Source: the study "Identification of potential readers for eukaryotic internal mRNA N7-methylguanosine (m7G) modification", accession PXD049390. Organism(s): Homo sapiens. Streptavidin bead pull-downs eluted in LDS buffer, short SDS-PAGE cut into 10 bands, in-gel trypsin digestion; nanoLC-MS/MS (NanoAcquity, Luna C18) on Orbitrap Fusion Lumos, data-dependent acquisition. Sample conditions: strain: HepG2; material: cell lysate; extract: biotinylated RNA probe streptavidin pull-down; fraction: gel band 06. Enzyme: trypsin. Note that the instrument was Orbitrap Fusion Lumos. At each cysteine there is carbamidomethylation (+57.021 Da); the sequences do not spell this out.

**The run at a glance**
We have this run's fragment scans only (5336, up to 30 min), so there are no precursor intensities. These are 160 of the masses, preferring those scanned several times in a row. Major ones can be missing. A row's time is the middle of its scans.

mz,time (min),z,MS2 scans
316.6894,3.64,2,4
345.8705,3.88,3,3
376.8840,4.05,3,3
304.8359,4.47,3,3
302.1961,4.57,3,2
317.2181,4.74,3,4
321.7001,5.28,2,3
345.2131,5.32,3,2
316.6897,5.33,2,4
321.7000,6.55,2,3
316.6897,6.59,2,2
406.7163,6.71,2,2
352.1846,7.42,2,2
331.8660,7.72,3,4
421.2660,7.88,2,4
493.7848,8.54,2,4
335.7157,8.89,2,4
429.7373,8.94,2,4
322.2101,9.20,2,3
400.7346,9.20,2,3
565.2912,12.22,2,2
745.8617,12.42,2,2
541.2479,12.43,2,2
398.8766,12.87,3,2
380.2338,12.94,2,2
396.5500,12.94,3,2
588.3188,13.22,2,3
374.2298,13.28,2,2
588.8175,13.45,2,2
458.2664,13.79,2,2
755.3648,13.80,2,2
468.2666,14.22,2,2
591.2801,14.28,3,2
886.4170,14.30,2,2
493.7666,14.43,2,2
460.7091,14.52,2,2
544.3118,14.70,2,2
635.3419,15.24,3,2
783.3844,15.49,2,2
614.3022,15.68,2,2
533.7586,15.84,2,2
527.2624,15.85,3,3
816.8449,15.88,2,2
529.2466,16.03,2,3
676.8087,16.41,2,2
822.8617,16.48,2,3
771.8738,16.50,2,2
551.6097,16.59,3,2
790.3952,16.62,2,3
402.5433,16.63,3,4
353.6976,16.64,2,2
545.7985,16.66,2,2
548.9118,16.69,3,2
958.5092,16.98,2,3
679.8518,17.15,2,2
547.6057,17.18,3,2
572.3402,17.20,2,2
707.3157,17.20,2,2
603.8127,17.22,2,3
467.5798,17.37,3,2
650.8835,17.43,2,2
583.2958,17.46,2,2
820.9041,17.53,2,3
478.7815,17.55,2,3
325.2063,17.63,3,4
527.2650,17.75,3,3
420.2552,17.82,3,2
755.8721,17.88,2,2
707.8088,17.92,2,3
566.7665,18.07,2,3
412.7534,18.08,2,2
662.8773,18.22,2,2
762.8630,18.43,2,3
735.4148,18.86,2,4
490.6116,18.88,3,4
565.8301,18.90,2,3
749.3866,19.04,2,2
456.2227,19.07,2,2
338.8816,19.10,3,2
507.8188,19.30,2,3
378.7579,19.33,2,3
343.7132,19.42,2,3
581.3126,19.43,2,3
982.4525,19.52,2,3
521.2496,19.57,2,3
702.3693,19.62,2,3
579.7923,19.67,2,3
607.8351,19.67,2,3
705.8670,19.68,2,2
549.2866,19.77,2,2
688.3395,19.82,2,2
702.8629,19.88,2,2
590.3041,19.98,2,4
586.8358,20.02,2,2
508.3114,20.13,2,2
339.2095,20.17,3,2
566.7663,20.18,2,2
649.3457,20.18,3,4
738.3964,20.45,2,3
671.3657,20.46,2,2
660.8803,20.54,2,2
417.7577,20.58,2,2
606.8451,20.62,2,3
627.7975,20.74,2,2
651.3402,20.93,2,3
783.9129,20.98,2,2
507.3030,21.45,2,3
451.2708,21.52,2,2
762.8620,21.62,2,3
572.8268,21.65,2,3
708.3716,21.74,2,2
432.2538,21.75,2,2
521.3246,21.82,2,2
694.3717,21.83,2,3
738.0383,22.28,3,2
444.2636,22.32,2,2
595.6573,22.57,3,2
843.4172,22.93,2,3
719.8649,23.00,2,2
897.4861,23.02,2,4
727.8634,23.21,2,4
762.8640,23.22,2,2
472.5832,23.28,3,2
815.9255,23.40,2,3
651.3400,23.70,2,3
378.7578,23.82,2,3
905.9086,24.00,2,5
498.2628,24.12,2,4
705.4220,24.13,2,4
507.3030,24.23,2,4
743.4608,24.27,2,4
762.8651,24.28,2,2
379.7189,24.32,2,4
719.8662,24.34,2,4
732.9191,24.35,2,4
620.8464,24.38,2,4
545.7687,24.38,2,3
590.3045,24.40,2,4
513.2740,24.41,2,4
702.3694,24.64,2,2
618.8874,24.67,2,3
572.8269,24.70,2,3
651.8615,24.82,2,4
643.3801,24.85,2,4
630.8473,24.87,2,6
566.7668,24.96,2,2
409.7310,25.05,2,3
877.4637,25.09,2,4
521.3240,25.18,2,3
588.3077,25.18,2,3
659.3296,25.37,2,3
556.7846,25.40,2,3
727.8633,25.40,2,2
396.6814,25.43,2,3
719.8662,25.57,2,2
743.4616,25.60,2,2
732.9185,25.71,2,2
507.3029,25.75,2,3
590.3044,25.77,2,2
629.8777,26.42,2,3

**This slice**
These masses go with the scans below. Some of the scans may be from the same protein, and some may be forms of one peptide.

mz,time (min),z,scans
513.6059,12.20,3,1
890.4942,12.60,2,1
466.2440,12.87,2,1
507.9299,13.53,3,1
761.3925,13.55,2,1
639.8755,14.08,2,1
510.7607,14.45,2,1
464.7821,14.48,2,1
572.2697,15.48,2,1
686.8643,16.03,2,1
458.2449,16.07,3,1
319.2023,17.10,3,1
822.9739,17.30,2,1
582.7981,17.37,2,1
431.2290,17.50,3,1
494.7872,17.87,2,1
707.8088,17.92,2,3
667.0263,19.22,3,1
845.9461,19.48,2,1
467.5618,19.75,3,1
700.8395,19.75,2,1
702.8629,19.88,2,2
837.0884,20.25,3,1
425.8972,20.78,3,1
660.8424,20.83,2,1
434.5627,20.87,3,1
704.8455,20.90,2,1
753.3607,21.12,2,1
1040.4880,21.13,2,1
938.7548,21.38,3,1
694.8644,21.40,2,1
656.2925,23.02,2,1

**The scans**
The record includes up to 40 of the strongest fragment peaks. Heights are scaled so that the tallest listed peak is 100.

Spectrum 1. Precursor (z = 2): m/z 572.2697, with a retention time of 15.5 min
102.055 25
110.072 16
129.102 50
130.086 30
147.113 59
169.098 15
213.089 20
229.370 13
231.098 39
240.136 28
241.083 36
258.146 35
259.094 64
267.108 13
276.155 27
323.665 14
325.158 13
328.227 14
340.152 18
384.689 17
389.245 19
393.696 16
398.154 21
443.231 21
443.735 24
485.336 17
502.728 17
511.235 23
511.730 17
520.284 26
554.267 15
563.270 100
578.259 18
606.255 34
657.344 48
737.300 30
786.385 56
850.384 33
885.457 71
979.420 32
Matched peaks: a1+ (102.055), immonium H (110.072), y1-H2O+ (129.102), y1-NH3+ (130.086), y1+ (147.113), a2+ (231.098), b2-H2O+ (241.083), y2-H2O+ (258.146), b2+ (259.094), int. EH (267.108), y2+ (276.155), b3-H2O+ (340.152), y6-H2O++ (384.689), y3+ (389.245), y6++ (393.696), int. EHM (398.154), y7++ (443.231), y7++ isotope (443.735), int. EHMI (511.235), y4+ (520.284), p-H2O++ (563.270), b5-H2O+ (606.255), y5+ (657.344), b6-H2O+ (737.300), y6+ (786.385), b7-H2O+ (850.384), y7+ (885.457), b8-H2O+ (979.420)
Call: EEVEHMIQ[+0.9840]K
Certainty: confident, 99%
Source protein: Zinc finger protein 346 (ZNF346, Q9UL40)

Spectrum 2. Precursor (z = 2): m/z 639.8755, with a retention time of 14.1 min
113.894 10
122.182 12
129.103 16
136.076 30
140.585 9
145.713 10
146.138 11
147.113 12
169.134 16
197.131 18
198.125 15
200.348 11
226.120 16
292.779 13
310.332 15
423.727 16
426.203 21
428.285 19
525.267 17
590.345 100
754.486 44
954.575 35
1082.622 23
Matched peaks: y1-H2O+ (129.103), y1+ (147.113), a2+ (169.134), b2+ (197.131), int. PQ-CO (198.125), int. PQ (226.120), int. PQAQ[+0.9840] (426.203), y4+ (428.285), b5+ (525.267), y11++ (590.345), y7+ (754.486), y9+ (954.575), y10+ (1082.622)
Call: VPQAQ[+0.9840]PTKPALK
Certainty: probable, 90%
Could also be: VPQ[+0.9840]AQPTKPALK [unlikely, 10%]
Source protein: Double-stranded RNA-binding protein Staufen homolog 1 (STAU1, O95793)

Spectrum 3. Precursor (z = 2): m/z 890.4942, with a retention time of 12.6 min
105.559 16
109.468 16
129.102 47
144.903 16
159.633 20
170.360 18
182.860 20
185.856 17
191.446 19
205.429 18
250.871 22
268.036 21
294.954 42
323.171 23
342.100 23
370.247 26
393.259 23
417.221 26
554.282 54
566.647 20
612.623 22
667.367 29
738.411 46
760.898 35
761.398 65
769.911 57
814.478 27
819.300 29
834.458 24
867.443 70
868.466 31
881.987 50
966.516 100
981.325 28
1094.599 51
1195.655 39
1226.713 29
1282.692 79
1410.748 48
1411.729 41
Matched peaks: b3+ (370.247), y3+ (417.221), y4+ (554.282), y5+ (667.367), y6+ (738.411), y13-H2O++ (760.898), y13-NH3++ (761.398), y13++ (769.911), b7+ (814.478), y7+ (867.443), p-NH3++ (881.987), y8+ (966.516), y9+ (1094.599), y10+ (1195.655), b11+ (1226.713), y11+ (1282.692), y12+ (1410.748)
Call: LKQQSTKVEALHQNR
Certainty: probable, 95%
Source protein: Zinc finger protein 346 (ZNF346, Q9UL40)

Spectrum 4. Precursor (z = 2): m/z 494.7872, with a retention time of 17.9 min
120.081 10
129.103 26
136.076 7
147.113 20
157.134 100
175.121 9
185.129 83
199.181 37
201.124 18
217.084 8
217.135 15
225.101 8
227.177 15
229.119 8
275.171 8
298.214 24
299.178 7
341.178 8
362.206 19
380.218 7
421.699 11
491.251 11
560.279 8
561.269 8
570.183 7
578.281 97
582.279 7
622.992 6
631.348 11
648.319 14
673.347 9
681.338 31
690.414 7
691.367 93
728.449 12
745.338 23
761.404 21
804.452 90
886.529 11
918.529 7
Matched peaks: y1-H2O+ (129.103), y1+ (147.113), a2+ (157.134), b2+ (185.129), int. LL-CO (199.181), int. IS (201.124), int. SE (217.084), int. LL (227.177), y2+ (275.171), b3+ (298.214), y3+ (362.206), y4+ (491.251), y5+ (578.281), y6+ (691.367), y7+ (804.452)
Call: ALLISESQK
Certainty: confident, 99%
Source protein: Zinc finger protein 346 (ZNF346, Q9UL40)

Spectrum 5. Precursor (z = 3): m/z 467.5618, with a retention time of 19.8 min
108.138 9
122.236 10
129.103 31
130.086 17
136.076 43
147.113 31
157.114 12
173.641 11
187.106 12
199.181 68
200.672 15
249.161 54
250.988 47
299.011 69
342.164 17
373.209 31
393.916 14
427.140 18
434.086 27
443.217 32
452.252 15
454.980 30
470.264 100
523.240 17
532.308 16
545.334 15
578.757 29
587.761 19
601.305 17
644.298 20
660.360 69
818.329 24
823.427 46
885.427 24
Matched peaks: y1-H2O+ (129.103), y1-NH3+ (130.086), y1+ (147.113), y3++ (187.106), a2+ (199.181), y3+ (373.209), int. ECH (427.140), y7++ (443.217), y4-H2O+ (452.252), y4+ (470.264), y8++ (523.240), y9-H2O++ (578.757), y9++ (587.761), y5+ (601.305), y10++ (644.298), y7+ (885.427)
Call: LLECHFMPPEK
Certainty: confident, 99%
Source protein: MKI67 FHA domain-interacting nucleolar phosphoprotein (NIFK, Q9BYG3)

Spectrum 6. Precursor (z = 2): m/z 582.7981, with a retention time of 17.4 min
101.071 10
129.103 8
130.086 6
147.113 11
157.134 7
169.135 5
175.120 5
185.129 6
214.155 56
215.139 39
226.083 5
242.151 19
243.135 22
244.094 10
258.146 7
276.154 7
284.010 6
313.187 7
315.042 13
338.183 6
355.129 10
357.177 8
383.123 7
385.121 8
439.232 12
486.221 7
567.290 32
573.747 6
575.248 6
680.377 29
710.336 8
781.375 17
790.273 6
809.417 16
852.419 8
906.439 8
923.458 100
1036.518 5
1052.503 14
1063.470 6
Matched peaks: no assignments
Call: unidentified

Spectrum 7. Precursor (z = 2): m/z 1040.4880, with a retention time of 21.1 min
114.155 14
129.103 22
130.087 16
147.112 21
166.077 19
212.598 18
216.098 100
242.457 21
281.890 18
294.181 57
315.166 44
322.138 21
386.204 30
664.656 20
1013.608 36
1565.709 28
Matched peaks: y1-H2O+ (129.103), y1-NH3+ (130.087), y1+ (147.112), b2+ (216.098), y2+ (294.181), b3+ (315.166), b4+ (386.204), y13+ (1565.709)
Call: SQVAELNDDDKDDEIVFK
Certainty: probable, 90%
Source protein: MKI67 FHA domain-interacting nucleolar phosphoprotein (NIFK, Q9BYG3)

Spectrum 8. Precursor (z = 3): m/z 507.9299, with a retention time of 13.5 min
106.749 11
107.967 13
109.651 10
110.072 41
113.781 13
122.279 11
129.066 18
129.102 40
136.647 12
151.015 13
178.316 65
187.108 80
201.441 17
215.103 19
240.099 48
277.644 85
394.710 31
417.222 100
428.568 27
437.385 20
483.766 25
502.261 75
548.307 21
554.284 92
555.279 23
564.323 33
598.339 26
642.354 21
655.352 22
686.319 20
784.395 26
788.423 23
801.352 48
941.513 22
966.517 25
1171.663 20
Against scan 3, this peptide measures about 258.21 Da lighter. Recurring here: scan 3's y3+, y4+ and y8+.
Matched peaks: immonium H (110.072), b2+ (240.099), y4++ (277.644), y3+ (417.222), y8++ (483.766), p-NH3+++ (502.261), y4+ (554.284), y10++ (598.339), b6+ (655.352), b7+ (784.395), y8+ (966.517)
Call: [-17.0265]-QQSTKVEALHQNR
Certainty: confident, 99%
Source protein: Zinc finger protein 346 (ZNF346, Q9UL40)

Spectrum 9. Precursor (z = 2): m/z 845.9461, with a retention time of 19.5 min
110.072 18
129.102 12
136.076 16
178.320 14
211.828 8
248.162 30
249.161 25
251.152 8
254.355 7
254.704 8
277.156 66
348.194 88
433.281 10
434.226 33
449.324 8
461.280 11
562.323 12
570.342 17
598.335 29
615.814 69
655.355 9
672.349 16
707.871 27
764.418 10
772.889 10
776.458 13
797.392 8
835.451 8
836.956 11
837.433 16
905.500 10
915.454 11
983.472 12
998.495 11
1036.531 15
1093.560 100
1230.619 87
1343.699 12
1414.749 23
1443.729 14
Matched peaks: immonium H (110.072), y1-H2O+ (129.102), immonium Y (136.076), y2+ (248.162), a2+ (249.161), int. IH (251.152), b2+ (277.156), b3+ (348.194), a4+ (433.281), y4+ (434.226), b4+ (461.280), y5+ (562.323), a5+ (570.342), b5+ (598.335), y11++ (615.814), b6+ (655.355), y12++ (672.349), y13++ (707.871), y14++ (764.418), b14++ (772.889), y7+ (776.458), p-H2O++ (836.956), p-NH3++ (837.433), y8+ (905.500), b8+ (915.454), b9-H2O+ (998.495), y9+ (1036.531), y10+ (1093.560), y11+ (1230.619), y12+ (1343.699), y13+ (1414.749), b13+ (1443.729)
Call: YLAIHGMETLKGETK
Certainty: confident, 99%
Source protein: Zinc finger protein 346 (ZNF346, Q9UL40)

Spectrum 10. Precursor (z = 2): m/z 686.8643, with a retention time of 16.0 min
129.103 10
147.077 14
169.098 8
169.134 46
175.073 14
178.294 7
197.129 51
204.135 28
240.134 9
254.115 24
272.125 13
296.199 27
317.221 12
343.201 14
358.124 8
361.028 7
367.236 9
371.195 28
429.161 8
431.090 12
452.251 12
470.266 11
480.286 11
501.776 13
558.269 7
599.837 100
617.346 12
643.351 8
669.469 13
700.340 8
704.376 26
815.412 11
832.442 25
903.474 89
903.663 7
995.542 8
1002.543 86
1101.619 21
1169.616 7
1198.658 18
Matched peaks: y1-H2O+ (129.103), a2+ (147.077), int. PV-CO (169.134), b2+ (175.073), int. PV (197.129), y2+ (204.135), b3-H2O+ (254.115), b3+ (272.125), int. PVV (296.199), y3+ (317.221), a4+ (343.201), int. PVVA (367.236), b4+ (371.195), b5-H2O+ (452.251), b5+ (470.266), y4+ (480.286), y9++ (501.776), y11++ (599.837), y5+ (617.346), y12++ (643.351), y6+ (704.376), y7-NH3+ (815.412), y7+ (832.442), y8+ (903.474), y9+ (1002.543), y10+ (1101.619), b11+ (1169.616), y11+ (1198.658)
Call: SSPVVAQSHYLGK
Certainty: confident, 99%
Source protein: Zinc finger protein 346 (ZNF346, Q9UL40)

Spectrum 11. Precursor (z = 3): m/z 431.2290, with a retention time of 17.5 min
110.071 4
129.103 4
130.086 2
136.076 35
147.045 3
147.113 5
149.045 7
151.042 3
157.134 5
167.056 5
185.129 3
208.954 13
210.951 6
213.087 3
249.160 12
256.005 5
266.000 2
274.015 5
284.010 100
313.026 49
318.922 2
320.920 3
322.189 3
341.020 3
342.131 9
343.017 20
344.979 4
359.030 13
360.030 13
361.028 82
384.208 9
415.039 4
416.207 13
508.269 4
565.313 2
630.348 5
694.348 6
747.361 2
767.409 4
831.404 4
Against scan 9, this peptide measures about 399.21 Da lighter. Moved by the same mass, divided by the ion's charge: scan 9's y10+ to 694.348 (y6+ here), y11+ to 831.404 (y7+ here), y11++ to 416.207 (y7++ here), y13++ to 508.269 (y9++ here).
Matched peaks: immonium H (110.071), y1-H2O+ (129.103), y1-NH3+ (130.086), immonium Y (136.076), y1+ (147.113), a2+ (249.160), y7-CH4SO++ (384.208), y7++ (416.207), y9++ (508.269), y6-CH4SO+ (630.348), y6+ (694.348), y7-CH4SO+ (767.409), y7+ (831.404)
Call: YLAIHGM[+15.9949]ETLK
Certainty: probable, 90%
Source protein: Zinc finger protein 346 (ZNF346, Q9UL40)

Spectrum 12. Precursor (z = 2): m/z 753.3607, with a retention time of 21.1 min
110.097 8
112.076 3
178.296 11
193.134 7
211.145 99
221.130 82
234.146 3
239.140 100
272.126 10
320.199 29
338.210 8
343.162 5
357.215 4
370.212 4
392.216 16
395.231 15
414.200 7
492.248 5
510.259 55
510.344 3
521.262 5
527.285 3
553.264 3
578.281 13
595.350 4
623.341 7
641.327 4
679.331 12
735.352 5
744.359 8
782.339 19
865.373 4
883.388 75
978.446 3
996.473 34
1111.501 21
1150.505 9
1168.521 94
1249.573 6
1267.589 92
Matched peaks: no assignments
Call: no confident match

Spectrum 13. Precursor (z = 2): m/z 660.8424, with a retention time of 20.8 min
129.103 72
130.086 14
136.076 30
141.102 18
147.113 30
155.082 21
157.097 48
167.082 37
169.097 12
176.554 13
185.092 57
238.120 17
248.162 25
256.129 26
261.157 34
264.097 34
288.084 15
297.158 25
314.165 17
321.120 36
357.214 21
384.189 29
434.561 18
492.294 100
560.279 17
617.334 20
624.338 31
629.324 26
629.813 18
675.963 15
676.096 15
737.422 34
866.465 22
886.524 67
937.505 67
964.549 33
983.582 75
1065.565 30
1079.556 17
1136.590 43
Matched peaks: y1-H2O+ (129.103), y1-NH3+ (130.086), immonium Y (136.076), int. PA-CO (141.102), y1+ (147.113), a2+ (157.097), b2-H2O+ (167.082), int. PA (169.097), b2+ (185.092), b3-H2O+ (238.120), b3+ (256.129), y2+ (261.157), int. PAQ (297.158), y3-NH3+ (357.214), b4+ (384.189), y11++ (617.334), y5+ (624.338), y6+ (737.422), y7+ (866.465), y8+ (937.505), y9+ (1065.565), y10+ (1136.590)
Call: SPAQAELSYLNK
Certainty: confident, 99%
Source protein: Band 4.1-like protein 4B (EPB41L4B, Q9H329)

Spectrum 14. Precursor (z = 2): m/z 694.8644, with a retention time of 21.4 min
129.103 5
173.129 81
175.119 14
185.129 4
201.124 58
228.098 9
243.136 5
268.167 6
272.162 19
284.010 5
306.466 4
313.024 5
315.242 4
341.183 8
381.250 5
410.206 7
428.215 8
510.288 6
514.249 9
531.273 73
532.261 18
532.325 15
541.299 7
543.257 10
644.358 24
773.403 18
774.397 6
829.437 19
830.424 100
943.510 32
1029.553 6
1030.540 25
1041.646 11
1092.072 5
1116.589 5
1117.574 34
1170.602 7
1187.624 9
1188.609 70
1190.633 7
Matched peaks: a2+ (173.129), y1+ (175.119), b2+ (201.124), int. Q[+0.9840]I (243.136), b3+ (272.162), b4-H2O+ (341.183), b5-H2O+ (428.215), y4-NH3+ (514.249), y4+ (531.273), b6-H2O+ (541.299), y5+ (644.358), y6+ (773.403), y7+ (830.424), y8+ (943.510), y9+ (1030.540), y10+ (1117.574), y11-H2O+ (1170.602), y11+ (1188.609)
Call: TVASSLGQ[+0.9840]IPMQR
Certainty: confident, 99%
Source protein: Zinc finger protein 346 (ZNF346, Q9UL40)

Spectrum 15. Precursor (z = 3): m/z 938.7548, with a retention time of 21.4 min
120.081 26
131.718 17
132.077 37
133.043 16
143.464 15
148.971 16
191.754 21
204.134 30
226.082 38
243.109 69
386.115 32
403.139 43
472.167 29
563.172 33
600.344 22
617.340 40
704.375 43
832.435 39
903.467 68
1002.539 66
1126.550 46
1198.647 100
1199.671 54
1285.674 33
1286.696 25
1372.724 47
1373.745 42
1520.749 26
Compared with scan 10, the neutral mass is about 1441.53 Da heavier. Shared peaks include that scan's y2+, y5+, y6+, y7+, y8+, y9+ and y11+.
Matched peaks: immonium F (120.081), immonium C(cam) (133.043), y2+ (204.134), b2-NH3+ (226.082), b2+ (243.109), b3-NH3+ (386.115), b3+ (403.139), b4+ (563.172), y5+ (617.340), y6+ (704.375), y7+ (832.435), y8+ (903.467), y9+ (1002.539), y20++ (1126.550), y11+ (1198.647), y12+ (1285.674), y13+ (1372.724)
Call: NQCCPICNM[+15.9949]TFSSPVVAQSHYLGK
Certainty: confident, 99%
Source protein: Zinc finger protein 346 (ZNF346, Q9UL40)

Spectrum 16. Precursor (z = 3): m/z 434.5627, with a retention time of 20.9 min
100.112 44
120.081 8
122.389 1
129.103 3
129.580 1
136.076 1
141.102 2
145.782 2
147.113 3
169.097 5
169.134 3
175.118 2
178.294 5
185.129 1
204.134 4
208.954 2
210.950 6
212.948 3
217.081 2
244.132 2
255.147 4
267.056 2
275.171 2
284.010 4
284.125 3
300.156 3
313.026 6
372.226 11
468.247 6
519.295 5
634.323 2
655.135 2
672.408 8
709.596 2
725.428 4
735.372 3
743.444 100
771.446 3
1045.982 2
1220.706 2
Matched peaks: immonium F (120.081), y1-H2O+ (129.103), y1+ (147.113), b2+ (185.129), y2+ (204.134), y3+ (275.171), b3+ (300.156), y4+ (372.226), b5+ (468.247), y5+ (519.295), y6+ (634.323), y7+ (735.372)
Call: LADPAVTDFPAGK
Certainty: confident, 99%
Source protein: Zinc finger protein 346 (ZNF346, Q9UL40)

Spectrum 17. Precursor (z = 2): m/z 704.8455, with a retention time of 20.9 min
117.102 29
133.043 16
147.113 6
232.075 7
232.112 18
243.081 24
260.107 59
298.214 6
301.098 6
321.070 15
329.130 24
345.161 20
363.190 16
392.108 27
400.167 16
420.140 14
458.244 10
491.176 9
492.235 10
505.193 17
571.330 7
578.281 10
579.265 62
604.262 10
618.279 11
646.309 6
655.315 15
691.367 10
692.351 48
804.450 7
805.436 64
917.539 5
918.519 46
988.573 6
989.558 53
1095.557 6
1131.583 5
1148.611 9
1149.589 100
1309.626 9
Matched peaks: immonium C(cam) (133.043), y1+ (147.113), int. CA (232.075), a2+ (232.112), b2+ (260.107), int. ALL (298.214), int. CC (321.070), int. CAL (345.161), y3+ (363.190), int. CCA (392.108), b3+ (420.140), int. CALL (458.244), b4+ (491.176), y4+ (492.235), int. CCAL (505.193), y5+ (579.265), b5+ (604.262), y11-H2O++ (646.309), y11++ (655.315), y6+ (692.351), y7+ (805.436), y8+ (918.519), y9+ (989.558), y10-H2O+ (1131.583), y10+ (1149.589), y11+ (1309.626)
Call: VCCALLISESQ[+0.9840]K
Certainty: confident, 98%
Source protein: Zinc finger protein 346 (ZNF346, Q9UL40)

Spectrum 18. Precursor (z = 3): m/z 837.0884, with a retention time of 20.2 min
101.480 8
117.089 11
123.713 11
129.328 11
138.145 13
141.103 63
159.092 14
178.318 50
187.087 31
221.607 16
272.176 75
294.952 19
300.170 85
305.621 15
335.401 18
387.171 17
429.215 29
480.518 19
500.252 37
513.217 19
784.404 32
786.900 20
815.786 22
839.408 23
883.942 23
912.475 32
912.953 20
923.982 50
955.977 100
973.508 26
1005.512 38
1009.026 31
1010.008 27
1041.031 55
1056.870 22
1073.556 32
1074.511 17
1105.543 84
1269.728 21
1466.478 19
Matched peaks: immonium W (159.092), a2+ (272.176), b2+ (300.170), int. WEA (387.171), b3+ (429.215), b4+ (500.252), int. VEHM[+15.9949] (513.217), y13++ (784.404), y15++ (883.942), y16++ (912.475), y17-CH4SO++ (923.982), y17++ (955.977), y18-CH4SO++ (973.508), y18++ (1005.512), y19-CH4SO++ (1009.026), y19++ (1041.031), y20-CH4SO++ (1073.556), y20++ (1105.543)
Call: LWEAVSGAQPVGREEVEHM[+15.9949]IQK
Certainty: probable, 90%
Source protein: Zinc finger protein 346 (ZNF346, Q9UL40)

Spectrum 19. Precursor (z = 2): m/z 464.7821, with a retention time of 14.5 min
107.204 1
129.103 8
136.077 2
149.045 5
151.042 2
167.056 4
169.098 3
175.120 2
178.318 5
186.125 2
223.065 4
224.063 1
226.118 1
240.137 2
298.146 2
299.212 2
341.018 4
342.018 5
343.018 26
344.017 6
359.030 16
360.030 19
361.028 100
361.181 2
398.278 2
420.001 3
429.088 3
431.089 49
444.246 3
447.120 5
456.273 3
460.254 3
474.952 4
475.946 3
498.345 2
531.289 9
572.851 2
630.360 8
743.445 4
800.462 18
Matched peaks: b2-NH3+ (169.098), y1+ (175.120), b2+ (186.125), b3+ (299.212), y3+ (361.181), b4+ (398.278), p-NH3++ (456.273), y4+ (460.254), y5+ (531.289), y6+ (630.360), y7+ (743.445), y8+ (800.462)
Call: KGLVAVGER
Certainty: confident, 99%
Source protein: Protein SON (SON, P18583)

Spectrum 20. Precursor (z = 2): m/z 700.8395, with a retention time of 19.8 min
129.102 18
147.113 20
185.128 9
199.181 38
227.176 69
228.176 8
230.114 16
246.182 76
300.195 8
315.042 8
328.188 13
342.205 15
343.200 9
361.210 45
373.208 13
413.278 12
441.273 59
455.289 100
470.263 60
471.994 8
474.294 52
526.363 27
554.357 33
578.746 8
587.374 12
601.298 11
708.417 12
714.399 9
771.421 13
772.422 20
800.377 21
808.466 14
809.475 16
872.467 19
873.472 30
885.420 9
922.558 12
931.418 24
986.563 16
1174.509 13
Same neutral mass as scan 5, in a different charge state and at about the same time. The peaks in common include scan 5's y1+, y3+, y4+, y5+ and y7+.
Matched peaks: y1-H2O+ (129.102), y1+ (147.113), a2+ (199.181), b2+ (227.176), y3+ (373.208), y4+ (470.263), y9-H2O++ (578.746), y5+ (601.298), b6+ (800.377), y7+ (885.420), b7+ (931.418), y9+ (1174.509)
Call: LLECHFMPPEK
Certainty: confident, 99%
Source protein: MKI67 FHA domain-interacting nucleolar phosphoprotein (NIFK, Q9BYG3)

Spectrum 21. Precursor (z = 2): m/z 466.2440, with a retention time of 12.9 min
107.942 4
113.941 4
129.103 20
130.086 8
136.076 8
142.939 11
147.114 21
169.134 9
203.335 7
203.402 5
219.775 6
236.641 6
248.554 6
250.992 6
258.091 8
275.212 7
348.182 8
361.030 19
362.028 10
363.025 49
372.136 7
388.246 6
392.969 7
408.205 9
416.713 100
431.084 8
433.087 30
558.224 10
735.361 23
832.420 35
Matched peaks: y1-H2O+ (129.103), y1-NH3+ (130.086), y1+ (147.114), a2+ (169.134), int. PC (258.091), y2+ (275.212), int. PCN (372.136), y6-NH3++ (408.205), y6++ (416.713), y5+ (735.361), y6+ (832.420)
Call: VPCNWKK
Certainty: probable, 95%
Source protein: Midkine (MDK, P21741)

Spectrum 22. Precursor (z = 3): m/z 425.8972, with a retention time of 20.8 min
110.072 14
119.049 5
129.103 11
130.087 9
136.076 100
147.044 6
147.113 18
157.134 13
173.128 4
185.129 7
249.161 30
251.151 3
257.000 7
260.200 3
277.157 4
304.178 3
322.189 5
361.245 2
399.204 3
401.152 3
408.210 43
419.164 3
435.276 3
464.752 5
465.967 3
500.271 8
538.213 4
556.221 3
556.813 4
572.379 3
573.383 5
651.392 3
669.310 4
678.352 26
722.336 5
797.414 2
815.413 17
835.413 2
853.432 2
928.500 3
Compared with scan 11, this peptide measures about 16.00 Da lighter. Shared peaks include that scan's y1+. Moved by the same mass, divided by the ion's charge: that scan's y6+ to 678.352, y7+ to 815.413, y7++ to 408.210, y9++ to 500.271.
Matched peaks: immonium H (110.072), y1-H2O+ (129.103), y1-NH3+ (130.087), immonium Y (136.076), y1+ (147.113), int. LA-CO (157.134), int. LA (185.129), a2+ (249.161), int. IH (251.151), y2+ (260.200), b2+ (277.157), int. AIH (322.189), y3+ (361.245), y7-H2O++ (399.204), y7++ (408.210), int. GMET (419.164), int. LAIH (435.276), y8++ (464.752), y9++ (500.271), y10++ (556.813), y6+ (678.352), y7+ (815.413), y8+ (928.500)
Call: YLAIHGMETLK
Certainty: confident, 99%
Source protein: Zinc finger protein 346 (ZNF346, Q9UL40)

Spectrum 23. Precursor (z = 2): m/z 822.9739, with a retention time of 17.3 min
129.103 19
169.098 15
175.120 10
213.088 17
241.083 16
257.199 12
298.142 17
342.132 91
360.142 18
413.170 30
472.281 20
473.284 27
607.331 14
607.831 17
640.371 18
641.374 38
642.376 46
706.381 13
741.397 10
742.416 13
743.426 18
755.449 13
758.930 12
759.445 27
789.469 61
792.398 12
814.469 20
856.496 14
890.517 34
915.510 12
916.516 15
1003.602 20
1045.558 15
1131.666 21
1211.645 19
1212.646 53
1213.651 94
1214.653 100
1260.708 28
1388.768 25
Matched peaks: y1+ (175.120), b2+ (257.199), b6+ (755.449), y13++ (758.930), y7+ (789.469), p-NH3++ (814.469), b7+ (856.496), y8+ (890.517), y9+ (1003.602), y10+ (1131.666), y11+ (1260.708), y12+ (1388.768)
Call: KKQEQLTPGVVYVR
Certainty: confident, 99%
Source protein: MKI67 FHA domain-interacting nucleolar phosphoprotein (NIFK, Q9BYG3)

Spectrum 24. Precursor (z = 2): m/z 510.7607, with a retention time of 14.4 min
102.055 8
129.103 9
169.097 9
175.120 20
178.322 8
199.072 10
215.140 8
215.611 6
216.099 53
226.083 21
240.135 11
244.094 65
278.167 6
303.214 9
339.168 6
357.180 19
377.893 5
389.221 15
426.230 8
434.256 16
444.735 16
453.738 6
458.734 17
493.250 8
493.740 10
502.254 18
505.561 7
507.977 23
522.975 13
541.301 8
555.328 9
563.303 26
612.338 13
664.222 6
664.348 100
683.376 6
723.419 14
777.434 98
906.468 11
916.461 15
Matched peaks: immonium E (102.055), y1+ (175.120), int. LT (215.140), a2+ (216.099), b2-H2O+ (226.083), b2+ (244.094), y2+ (303.214), b3-H2O+ (339.168), b3+ (357.180), y6++ (389.221), y3+ (434.256), y7-H2O++ (444.735), y7++ (453.738), p-NH3++ (502.254), y4+ (563.303), y5+ (664.348), y6+ (777.434), y7+ (906.468)
Call: NELTEMKR
Certainty: confident, 99%
Source protein: Keratin, type I cytoskeletal 25 (KRT25, Q7Z3Z0) (or a close relative), a common contaminant

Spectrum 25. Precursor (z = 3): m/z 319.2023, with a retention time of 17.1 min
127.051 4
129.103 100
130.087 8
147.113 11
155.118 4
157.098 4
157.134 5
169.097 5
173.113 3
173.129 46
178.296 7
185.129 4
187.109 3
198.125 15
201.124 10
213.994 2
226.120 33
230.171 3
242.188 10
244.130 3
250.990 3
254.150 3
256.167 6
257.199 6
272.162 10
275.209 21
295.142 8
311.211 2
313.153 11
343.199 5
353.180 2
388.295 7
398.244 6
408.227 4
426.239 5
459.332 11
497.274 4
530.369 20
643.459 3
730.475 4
Matched peaks: no assignments
Call: unidentified

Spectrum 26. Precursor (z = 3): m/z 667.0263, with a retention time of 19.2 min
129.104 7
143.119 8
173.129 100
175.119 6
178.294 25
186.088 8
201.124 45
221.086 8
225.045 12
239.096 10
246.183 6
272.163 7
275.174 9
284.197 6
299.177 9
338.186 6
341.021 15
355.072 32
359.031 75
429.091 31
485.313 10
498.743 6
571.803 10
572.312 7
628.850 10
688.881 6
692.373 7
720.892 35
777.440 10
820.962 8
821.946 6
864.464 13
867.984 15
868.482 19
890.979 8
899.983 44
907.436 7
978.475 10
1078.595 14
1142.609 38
Matched peaks: y1-H2O+ (129.104), a2+ (173.129), int. GQ (186.088), b2+ (201.124), b3+ (272.163), y2+ (275.174), y4+ (485.313), y9++ (571.803), y11++ (692.373), y12++ (720.892), y13++ (777.440), y14++ (820.962), y15++ (864.464), y16-CH4SO++ (867.984), y16-CH4SO++ isotope (868.482), y16-H2O++ (890.979), y16++ (899.983), y9+ (1142.609)
Call: TVASSLGQIPM[+15.9949]QRQ[+0.9840]PIQK
Certainty: possible, 45%
Could also be: TVASSLGQIPM[+15.9949]Q[+0.9840]RQPIQK [possible, 45%]
Source protein: Zinc finger protein 346 (ZNF346, Q9UL40)

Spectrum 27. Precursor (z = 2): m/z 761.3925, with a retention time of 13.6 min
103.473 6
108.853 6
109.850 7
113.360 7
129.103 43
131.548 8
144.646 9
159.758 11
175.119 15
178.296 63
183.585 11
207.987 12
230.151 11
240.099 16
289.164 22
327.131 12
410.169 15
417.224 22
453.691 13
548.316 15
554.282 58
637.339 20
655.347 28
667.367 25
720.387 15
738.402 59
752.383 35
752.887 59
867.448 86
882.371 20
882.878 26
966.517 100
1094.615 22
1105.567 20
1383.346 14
Same neutral mass as scan 8, at another charge and at about the same time. The peaks in common include scan 8's b2+, b6+, y3+, y4+ and y8+.
Matched peaks: y1+ (175.119), int. TK (230.151), b2+ (240.099), y2+ (289.164), b3+ (327.131), b4-H2O+ (410.169), y3+ (417.224), y4+ (554.282), b6-H2O+ (637.339), b6+ (655.347), y5+ (667.367), y6+ (738.402), p-H2O++ (752.383), p-NH3++ (752.887), y7+ (867.448), y8+ (966.517), y9+ (1094.615), b10+ (1105.567)
Call: [-17.0265]-QQSTKVEALHQNR
Certainty: confident, 99%
Source protein: Zinc finger protein 346 (ZNF346, Q9UL40)

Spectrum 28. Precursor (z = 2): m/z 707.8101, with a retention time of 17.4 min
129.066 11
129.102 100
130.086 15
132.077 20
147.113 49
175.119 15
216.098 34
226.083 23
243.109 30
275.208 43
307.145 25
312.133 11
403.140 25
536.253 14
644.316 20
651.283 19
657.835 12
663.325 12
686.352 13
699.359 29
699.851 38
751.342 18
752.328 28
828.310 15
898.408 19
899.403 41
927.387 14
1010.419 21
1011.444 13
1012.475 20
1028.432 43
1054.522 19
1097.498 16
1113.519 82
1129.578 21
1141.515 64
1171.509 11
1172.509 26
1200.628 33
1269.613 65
Matched peaks: y1-H2O+ (129.102), y1-NH3+ (130.086), y1+ (147.113), b2-NH3+ (226.083), b2+ (243.109), y2+ (307.145), b3+ (403.140), y4+ (536.253), y5+ (651.283), y6+ (752.328), y7+ (899.403), y8+ (1012.475), y9+ (1172.509)
Call: NQCLFTN[+0.9840]TQCK
Certainty: probable, 95%
Source protein: Zinc finger protein 346 (ZNF346, Q9UL40)

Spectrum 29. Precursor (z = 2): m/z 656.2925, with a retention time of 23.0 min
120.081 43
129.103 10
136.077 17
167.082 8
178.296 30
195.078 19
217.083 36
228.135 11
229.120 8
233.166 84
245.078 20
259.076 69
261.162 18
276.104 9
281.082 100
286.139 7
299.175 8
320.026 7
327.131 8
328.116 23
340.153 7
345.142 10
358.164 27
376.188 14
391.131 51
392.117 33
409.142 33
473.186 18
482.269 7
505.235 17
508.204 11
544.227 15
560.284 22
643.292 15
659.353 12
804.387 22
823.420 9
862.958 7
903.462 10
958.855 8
Matched peaks: immonium F (120.081), y2-CH4SO+ (217.083), int. VQ (228.135), int. LD (229.120), a2+ (233.166), int. DE (245.078), b2+ (261.162), int. QM[+15.9949] (276.104), y2+ (281.082), int. AVQ (299.175), int. LDE-H2O (340.153), y3-CH4SO+ (345.142), int. LDE (358.164), b3+ (376.188), y3-H2O+ (391.131), y3-NH3+ (392.117), y3+ (409.142), b4+ (505.235), y4+ (508.204), b7+ (804.387), b8+ (903.462)
Call: FLDELDAVQM[+15.9949]D
Certainty: confident, 99%
Source protein: DNA-directed RNA polymerases I and III subunit RPAC1 (POLR1C, O15160)

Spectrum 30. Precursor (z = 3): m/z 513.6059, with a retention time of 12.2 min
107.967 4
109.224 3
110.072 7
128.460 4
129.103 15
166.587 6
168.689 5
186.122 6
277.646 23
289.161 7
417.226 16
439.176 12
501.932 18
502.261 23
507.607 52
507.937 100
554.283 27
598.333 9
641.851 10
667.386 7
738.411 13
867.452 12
Compared with scan 27, this peptide measures about 17.03 Da heavier. Shared peaks include scan 27's y2+, y3+, y4+, y6+ and y7+.
Matched peaks: immonium H (110.072), y4++ (277.646), y2+ (289.161), y3+ (417.226), p-H2O+++ (507.607), p-NH3+++ (507.937), y4+ (554.283), y10++ (598.333), y11++ (641.851), y6+ (738.411), y7+ (867.452)
Call: QQSTKVEALHQNR
Certainty: confident, 99%
Source protein: Zinc finger protein 346 (ZNF346, Q9UL40)

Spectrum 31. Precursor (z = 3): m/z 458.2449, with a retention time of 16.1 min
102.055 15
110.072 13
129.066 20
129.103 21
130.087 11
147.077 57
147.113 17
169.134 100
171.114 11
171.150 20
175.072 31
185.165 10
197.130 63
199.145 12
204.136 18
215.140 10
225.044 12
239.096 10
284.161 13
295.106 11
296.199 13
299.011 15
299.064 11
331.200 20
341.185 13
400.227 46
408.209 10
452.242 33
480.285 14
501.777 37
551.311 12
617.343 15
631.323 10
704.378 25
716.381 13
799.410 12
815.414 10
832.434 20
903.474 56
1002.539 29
The same neutral mass as scan 10, at another charge and at about the same time. Recurring here: scan 10's y2+, y4+, y5+, y6+, y7+, y8+, y9+ and y9++.
Matched peaks: immonium H (110.072), y1-H2O+ (129.103), y1-NH3+ (130.087), a2+ (147.077), y1+ (147.113), int. PV-CO (169.134), int. VA (171.114), int. VV-CO (171.150), b2+ (175.072), int. PV (197.130), int. VV (199.145), y2+ (204.136), int. SPV (284.161), int. PVV (296.199), y11+++ (400.227), y7-NH3++ (408.209), y8++ (452.242), y4+ (480.285), y9++ (501.777), y10++ (551.311), y5+ (617.343), y6+ (704.378), y7-NH3+ (815.414), y7+ (832.434), y8+ (903.474), y9+ (1002.539)
Call: SSPVVAQSHYLGK
Certainty: confident, 99%
Source protein: Zinc finger protein 346 (ZNF346, Q9UL40)

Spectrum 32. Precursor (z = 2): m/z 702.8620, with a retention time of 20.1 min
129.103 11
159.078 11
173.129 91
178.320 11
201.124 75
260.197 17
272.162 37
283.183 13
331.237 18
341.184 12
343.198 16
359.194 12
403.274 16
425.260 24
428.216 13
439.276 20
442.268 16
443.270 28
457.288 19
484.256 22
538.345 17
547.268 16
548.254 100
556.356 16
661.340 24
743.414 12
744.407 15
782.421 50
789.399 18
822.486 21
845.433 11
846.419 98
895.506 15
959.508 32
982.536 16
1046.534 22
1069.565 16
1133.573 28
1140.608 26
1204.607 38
Compared with scan 14, this peptide measures about 16.00 Da heavier. The peaks in common include that scan's b2+ and b3+. Moved by the same mass: scan 14's y6+ to 789.399, y7+ to 846.419, y8+ to 959.508, y9+ to 1046.534, y10+ to 1133.573.
Matched peaks: int. AS (159.078), a2+ (173.129), b2+ (201.124), b3+ (272.162), b4-H2O+ (341.184), b4+ (359.194), b5-H2O+ (428.216), y4-CH4SO+ (484.256), y4+ (548.254), y5+ (661.340), y7-CH4SO+ (782.421), y6+ (789.399), y7+ (846.419), y8-CH4SO+ (895.506), y8+ (959.508), y9-CH4SO+ (982.536), y9+ (1046.534), y10-CH4SO+ (1069.565), y10+ (1133.573), y11-CH4SO+ (1140.608), y11+ (1204.607)
Call: TVASSLGQIPM[+15.9949]Q[+0.9840]R
Certainty: probable, 95%
Source protein: Zinc finger protein 346 (ZNF346, Q9UL40)

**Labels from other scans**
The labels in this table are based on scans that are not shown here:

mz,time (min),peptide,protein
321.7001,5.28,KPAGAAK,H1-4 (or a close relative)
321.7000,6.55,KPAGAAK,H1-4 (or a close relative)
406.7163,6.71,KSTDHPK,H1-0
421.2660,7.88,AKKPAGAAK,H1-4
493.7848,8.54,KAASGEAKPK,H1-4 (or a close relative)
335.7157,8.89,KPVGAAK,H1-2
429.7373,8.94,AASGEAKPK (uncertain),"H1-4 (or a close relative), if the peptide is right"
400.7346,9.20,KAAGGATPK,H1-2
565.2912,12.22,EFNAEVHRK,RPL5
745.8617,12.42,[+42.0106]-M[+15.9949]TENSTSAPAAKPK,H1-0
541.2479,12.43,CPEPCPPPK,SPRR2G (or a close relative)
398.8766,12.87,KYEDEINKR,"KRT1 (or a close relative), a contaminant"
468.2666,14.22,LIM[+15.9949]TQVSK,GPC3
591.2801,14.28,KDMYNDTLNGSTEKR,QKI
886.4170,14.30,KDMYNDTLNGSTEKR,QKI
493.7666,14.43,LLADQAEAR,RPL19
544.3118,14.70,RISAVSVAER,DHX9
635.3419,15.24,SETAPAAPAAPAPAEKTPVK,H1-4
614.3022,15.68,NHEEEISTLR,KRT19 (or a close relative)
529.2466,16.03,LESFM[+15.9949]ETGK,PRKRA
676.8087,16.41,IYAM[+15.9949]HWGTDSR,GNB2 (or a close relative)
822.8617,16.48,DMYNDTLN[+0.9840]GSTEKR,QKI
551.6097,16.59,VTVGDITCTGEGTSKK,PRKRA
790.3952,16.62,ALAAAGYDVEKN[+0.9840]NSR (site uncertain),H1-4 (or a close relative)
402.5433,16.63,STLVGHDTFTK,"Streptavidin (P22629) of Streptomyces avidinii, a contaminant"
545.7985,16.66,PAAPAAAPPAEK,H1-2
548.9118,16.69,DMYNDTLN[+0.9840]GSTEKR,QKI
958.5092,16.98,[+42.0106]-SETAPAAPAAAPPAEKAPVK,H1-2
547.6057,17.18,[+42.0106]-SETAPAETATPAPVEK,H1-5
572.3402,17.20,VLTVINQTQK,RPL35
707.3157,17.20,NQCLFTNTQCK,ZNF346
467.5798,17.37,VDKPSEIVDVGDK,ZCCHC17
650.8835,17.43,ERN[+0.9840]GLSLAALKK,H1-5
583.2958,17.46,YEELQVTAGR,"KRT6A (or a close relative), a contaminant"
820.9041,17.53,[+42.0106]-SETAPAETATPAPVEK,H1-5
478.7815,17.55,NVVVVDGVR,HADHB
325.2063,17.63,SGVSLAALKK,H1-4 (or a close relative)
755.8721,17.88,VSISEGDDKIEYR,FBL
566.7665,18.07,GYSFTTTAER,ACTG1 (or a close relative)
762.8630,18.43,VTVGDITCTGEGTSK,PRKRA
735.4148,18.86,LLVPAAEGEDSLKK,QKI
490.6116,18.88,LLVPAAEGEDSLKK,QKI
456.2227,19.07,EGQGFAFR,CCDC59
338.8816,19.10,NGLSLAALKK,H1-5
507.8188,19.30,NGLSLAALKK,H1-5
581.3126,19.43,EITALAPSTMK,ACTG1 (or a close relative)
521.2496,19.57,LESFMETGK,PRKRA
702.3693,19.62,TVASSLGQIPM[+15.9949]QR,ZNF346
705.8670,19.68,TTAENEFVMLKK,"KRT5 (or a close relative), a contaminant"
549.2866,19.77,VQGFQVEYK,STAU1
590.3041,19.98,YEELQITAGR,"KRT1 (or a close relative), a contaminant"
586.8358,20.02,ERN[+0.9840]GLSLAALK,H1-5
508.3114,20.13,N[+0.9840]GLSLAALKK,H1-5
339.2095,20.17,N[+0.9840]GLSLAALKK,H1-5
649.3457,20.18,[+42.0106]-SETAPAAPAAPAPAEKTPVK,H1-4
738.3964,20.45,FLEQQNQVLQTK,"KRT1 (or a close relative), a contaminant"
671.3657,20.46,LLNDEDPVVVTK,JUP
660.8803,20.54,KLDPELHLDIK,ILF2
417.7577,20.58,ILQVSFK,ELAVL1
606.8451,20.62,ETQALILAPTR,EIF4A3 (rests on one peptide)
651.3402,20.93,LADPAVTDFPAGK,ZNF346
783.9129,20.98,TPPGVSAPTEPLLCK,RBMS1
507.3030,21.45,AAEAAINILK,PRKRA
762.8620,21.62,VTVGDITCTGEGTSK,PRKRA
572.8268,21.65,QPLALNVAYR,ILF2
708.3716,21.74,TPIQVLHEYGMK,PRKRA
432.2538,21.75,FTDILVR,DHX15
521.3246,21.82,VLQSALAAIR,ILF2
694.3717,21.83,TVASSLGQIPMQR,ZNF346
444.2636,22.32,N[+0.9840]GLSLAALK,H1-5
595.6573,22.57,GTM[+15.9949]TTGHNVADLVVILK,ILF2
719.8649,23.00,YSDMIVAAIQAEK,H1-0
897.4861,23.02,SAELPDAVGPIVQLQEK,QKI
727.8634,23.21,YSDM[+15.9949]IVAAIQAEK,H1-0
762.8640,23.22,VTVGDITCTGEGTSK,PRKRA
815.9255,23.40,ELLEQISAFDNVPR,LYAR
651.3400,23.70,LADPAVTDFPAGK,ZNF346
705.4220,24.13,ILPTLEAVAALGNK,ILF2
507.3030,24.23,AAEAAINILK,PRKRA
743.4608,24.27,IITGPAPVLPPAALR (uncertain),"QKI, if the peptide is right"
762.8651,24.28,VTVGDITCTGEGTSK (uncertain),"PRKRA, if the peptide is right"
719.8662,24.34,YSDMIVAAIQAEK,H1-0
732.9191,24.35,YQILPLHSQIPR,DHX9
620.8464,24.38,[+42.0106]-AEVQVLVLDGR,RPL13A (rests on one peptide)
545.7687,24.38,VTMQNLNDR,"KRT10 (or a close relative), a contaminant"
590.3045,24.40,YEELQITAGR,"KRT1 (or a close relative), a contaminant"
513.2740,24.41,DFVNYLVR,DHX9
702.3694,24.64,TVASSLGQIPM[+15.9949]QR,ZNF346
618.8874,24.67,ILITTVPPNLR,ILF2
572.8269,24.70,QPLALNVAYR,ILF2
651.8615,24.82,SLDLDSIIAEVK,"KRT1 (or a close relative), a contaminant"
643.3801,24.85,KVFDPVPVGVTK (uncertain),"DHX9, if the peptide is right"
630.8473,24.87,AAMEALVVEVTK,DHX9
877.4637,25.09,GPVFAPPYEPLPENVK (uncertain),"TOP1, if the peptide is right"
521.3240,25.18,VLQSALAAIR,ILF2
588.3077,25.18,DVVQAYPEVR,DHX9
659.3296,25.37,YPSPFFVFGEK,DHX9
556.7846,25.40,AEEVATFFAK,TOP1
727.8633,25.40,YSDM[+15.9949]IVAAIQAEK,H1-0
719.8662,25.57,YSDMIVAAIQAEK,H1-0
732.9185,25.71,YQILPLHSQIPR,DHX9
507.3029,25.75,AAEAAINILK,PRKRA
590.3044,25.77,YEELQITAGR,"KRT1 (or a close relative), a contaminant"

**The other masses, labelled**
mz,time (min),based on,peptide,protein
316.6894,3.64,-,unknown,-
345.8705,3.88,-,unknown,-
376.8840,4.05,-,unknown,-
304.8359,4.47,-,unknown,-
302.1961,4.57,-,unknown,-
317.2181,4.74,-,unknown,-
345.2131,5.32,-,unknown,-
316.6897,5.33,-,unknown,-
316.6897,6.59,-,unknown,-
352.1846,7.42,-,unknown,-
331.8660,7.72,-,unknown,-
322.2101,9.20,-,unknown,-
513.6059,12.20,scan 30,QQSTKVEALHQNR,ZNF346
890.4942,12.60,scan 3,LKQQSTKVEALHQNR,ZNF346
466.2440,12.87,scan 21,VPCNWKK,MDK
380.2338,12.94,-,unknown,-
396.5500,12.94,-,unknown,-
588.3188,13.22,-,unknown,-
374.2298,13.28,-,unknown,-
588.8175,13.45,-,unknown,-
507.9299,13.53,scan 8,[-17.0265]-QQSTKVEALHQNR,ZNF346
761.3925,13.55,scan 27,[-17.0265]-QQSTKVEALHQNR,ZNF346
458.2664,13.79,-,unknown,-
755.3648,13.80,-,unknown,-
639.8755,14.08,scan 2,VPQAQ[+0.9840]PTKPALK (site uncertain),STAU1
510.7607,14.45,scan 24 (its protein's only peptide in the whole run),NELTEMKR,"KRT25 (or a close relative), a contaminant (rests on one peptide)"
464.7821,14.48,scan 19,KGLVAVGER,SON
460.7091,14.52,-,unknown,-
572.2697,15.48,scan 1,EEVEHMIQ[+0.9840]K,ZNF346
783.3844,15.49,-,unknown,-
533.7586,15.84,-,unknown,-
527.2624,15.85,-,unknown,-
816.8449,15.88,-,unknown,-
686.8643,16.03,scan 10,SSPVVAQSHYLGK,ZNF346
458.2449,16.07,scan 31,SSPVVAQSHYLGK,ZNF346
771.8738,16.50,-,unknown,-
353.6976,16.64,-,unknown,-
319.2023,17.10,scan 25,unknown,-
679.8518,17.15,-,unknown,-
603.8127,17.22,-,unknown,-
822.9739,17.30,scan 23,KKQEQLTPGVVYVR,NIFK
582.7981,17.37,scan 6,unknown,-
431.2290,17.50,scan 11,YLAIHGM[+15.9949]ETLK,ZNF346
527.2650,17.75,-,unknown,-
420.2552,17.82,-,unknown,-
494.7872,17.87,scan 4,ALLISESQK,ZNF346
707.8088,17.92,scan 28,NQCLFTN[+0.9840]TQCK,ZNF346
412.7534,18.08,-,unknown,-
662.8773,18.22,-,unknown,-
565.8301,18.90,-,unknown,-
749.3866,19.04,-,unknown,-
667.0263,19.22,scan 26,TVASSLGQIPM[+15.9949]QRQ[+0.9840]PIQK (site uncertain),ZNF346
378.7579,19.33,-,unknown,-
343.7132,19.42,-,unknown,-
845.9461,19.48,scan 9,YLAIHGMETLKGETK,ZNF346
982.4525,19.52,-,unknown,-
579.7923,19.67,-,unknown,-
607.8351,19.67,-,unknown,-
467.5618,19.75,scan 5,LLECHFMPPEK,NIFK
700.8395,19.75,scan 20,LLECHFMPPEK,NIFK
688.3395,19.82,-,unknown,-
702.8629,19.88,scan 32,TVASSLGQIPM[+15.9949]Q[+0.9840]R,ZNF346
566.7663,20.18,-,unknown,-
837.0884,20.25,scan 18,LWEAVSGAQPVGREEVEHM[+15.9949]IQK,ZNF346
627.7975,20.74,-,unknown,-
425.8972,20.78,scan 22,YLAIHGMETLK,ZNF346
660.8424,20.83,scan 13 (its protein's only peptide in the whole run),SPAQAELSYLNK,EPB41L4B (rests on one peptide)
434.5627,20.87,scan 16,LADPAVTDFPAGK,ZNF346
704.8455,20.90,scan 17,VCCALLISESQ[+0.9840]K,ZNF346
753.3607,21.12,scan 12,unknown,-
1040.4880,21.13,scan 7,SQVAELNDDDKDDEIVFK,NIFK
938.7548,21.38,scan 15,NQCCPICNM[+15.9949]TFSSPVVAQSHYLGK,ZNF346
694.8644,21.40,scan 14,TVASSLGQ[+0.9840]IPMQR,ZNF346
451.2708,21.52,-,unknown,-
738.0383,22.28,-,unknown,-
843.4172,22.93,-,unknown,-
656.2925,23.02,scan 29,FLDELDAVQM[+15.9949]D,POLR1C
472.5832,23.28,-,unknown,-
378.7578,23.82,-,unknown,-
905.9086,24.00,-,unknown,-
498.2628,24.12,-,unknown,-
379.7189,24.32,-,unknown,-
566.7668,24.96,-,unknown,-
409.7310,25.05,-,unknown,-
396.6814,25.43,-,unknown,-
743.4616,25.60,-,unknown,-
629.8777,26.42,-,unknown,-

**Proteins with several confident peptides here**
- Scans 1, 3, 4, 8, 9, 10, 11, 14, 15, 16, 17, 18, 22, 26, 27, 28, 30, 31 and 32: 14 peptides of Zinc finger protein 346 (ZNF346, Q9UL40). These scans cover residues 44-88, 104-118, 133-156, 164-178, 225-237 and 270-287 of its 294 residues.
- Scans 5, 7, 20 and 23: 3 peptides of MKI67 FHA domain-interacting nucleolar phosphoprotein (NIFK, Q9BYG3). These scans cover residues 37-50, 115-125 and 247-264 of its 293 residues.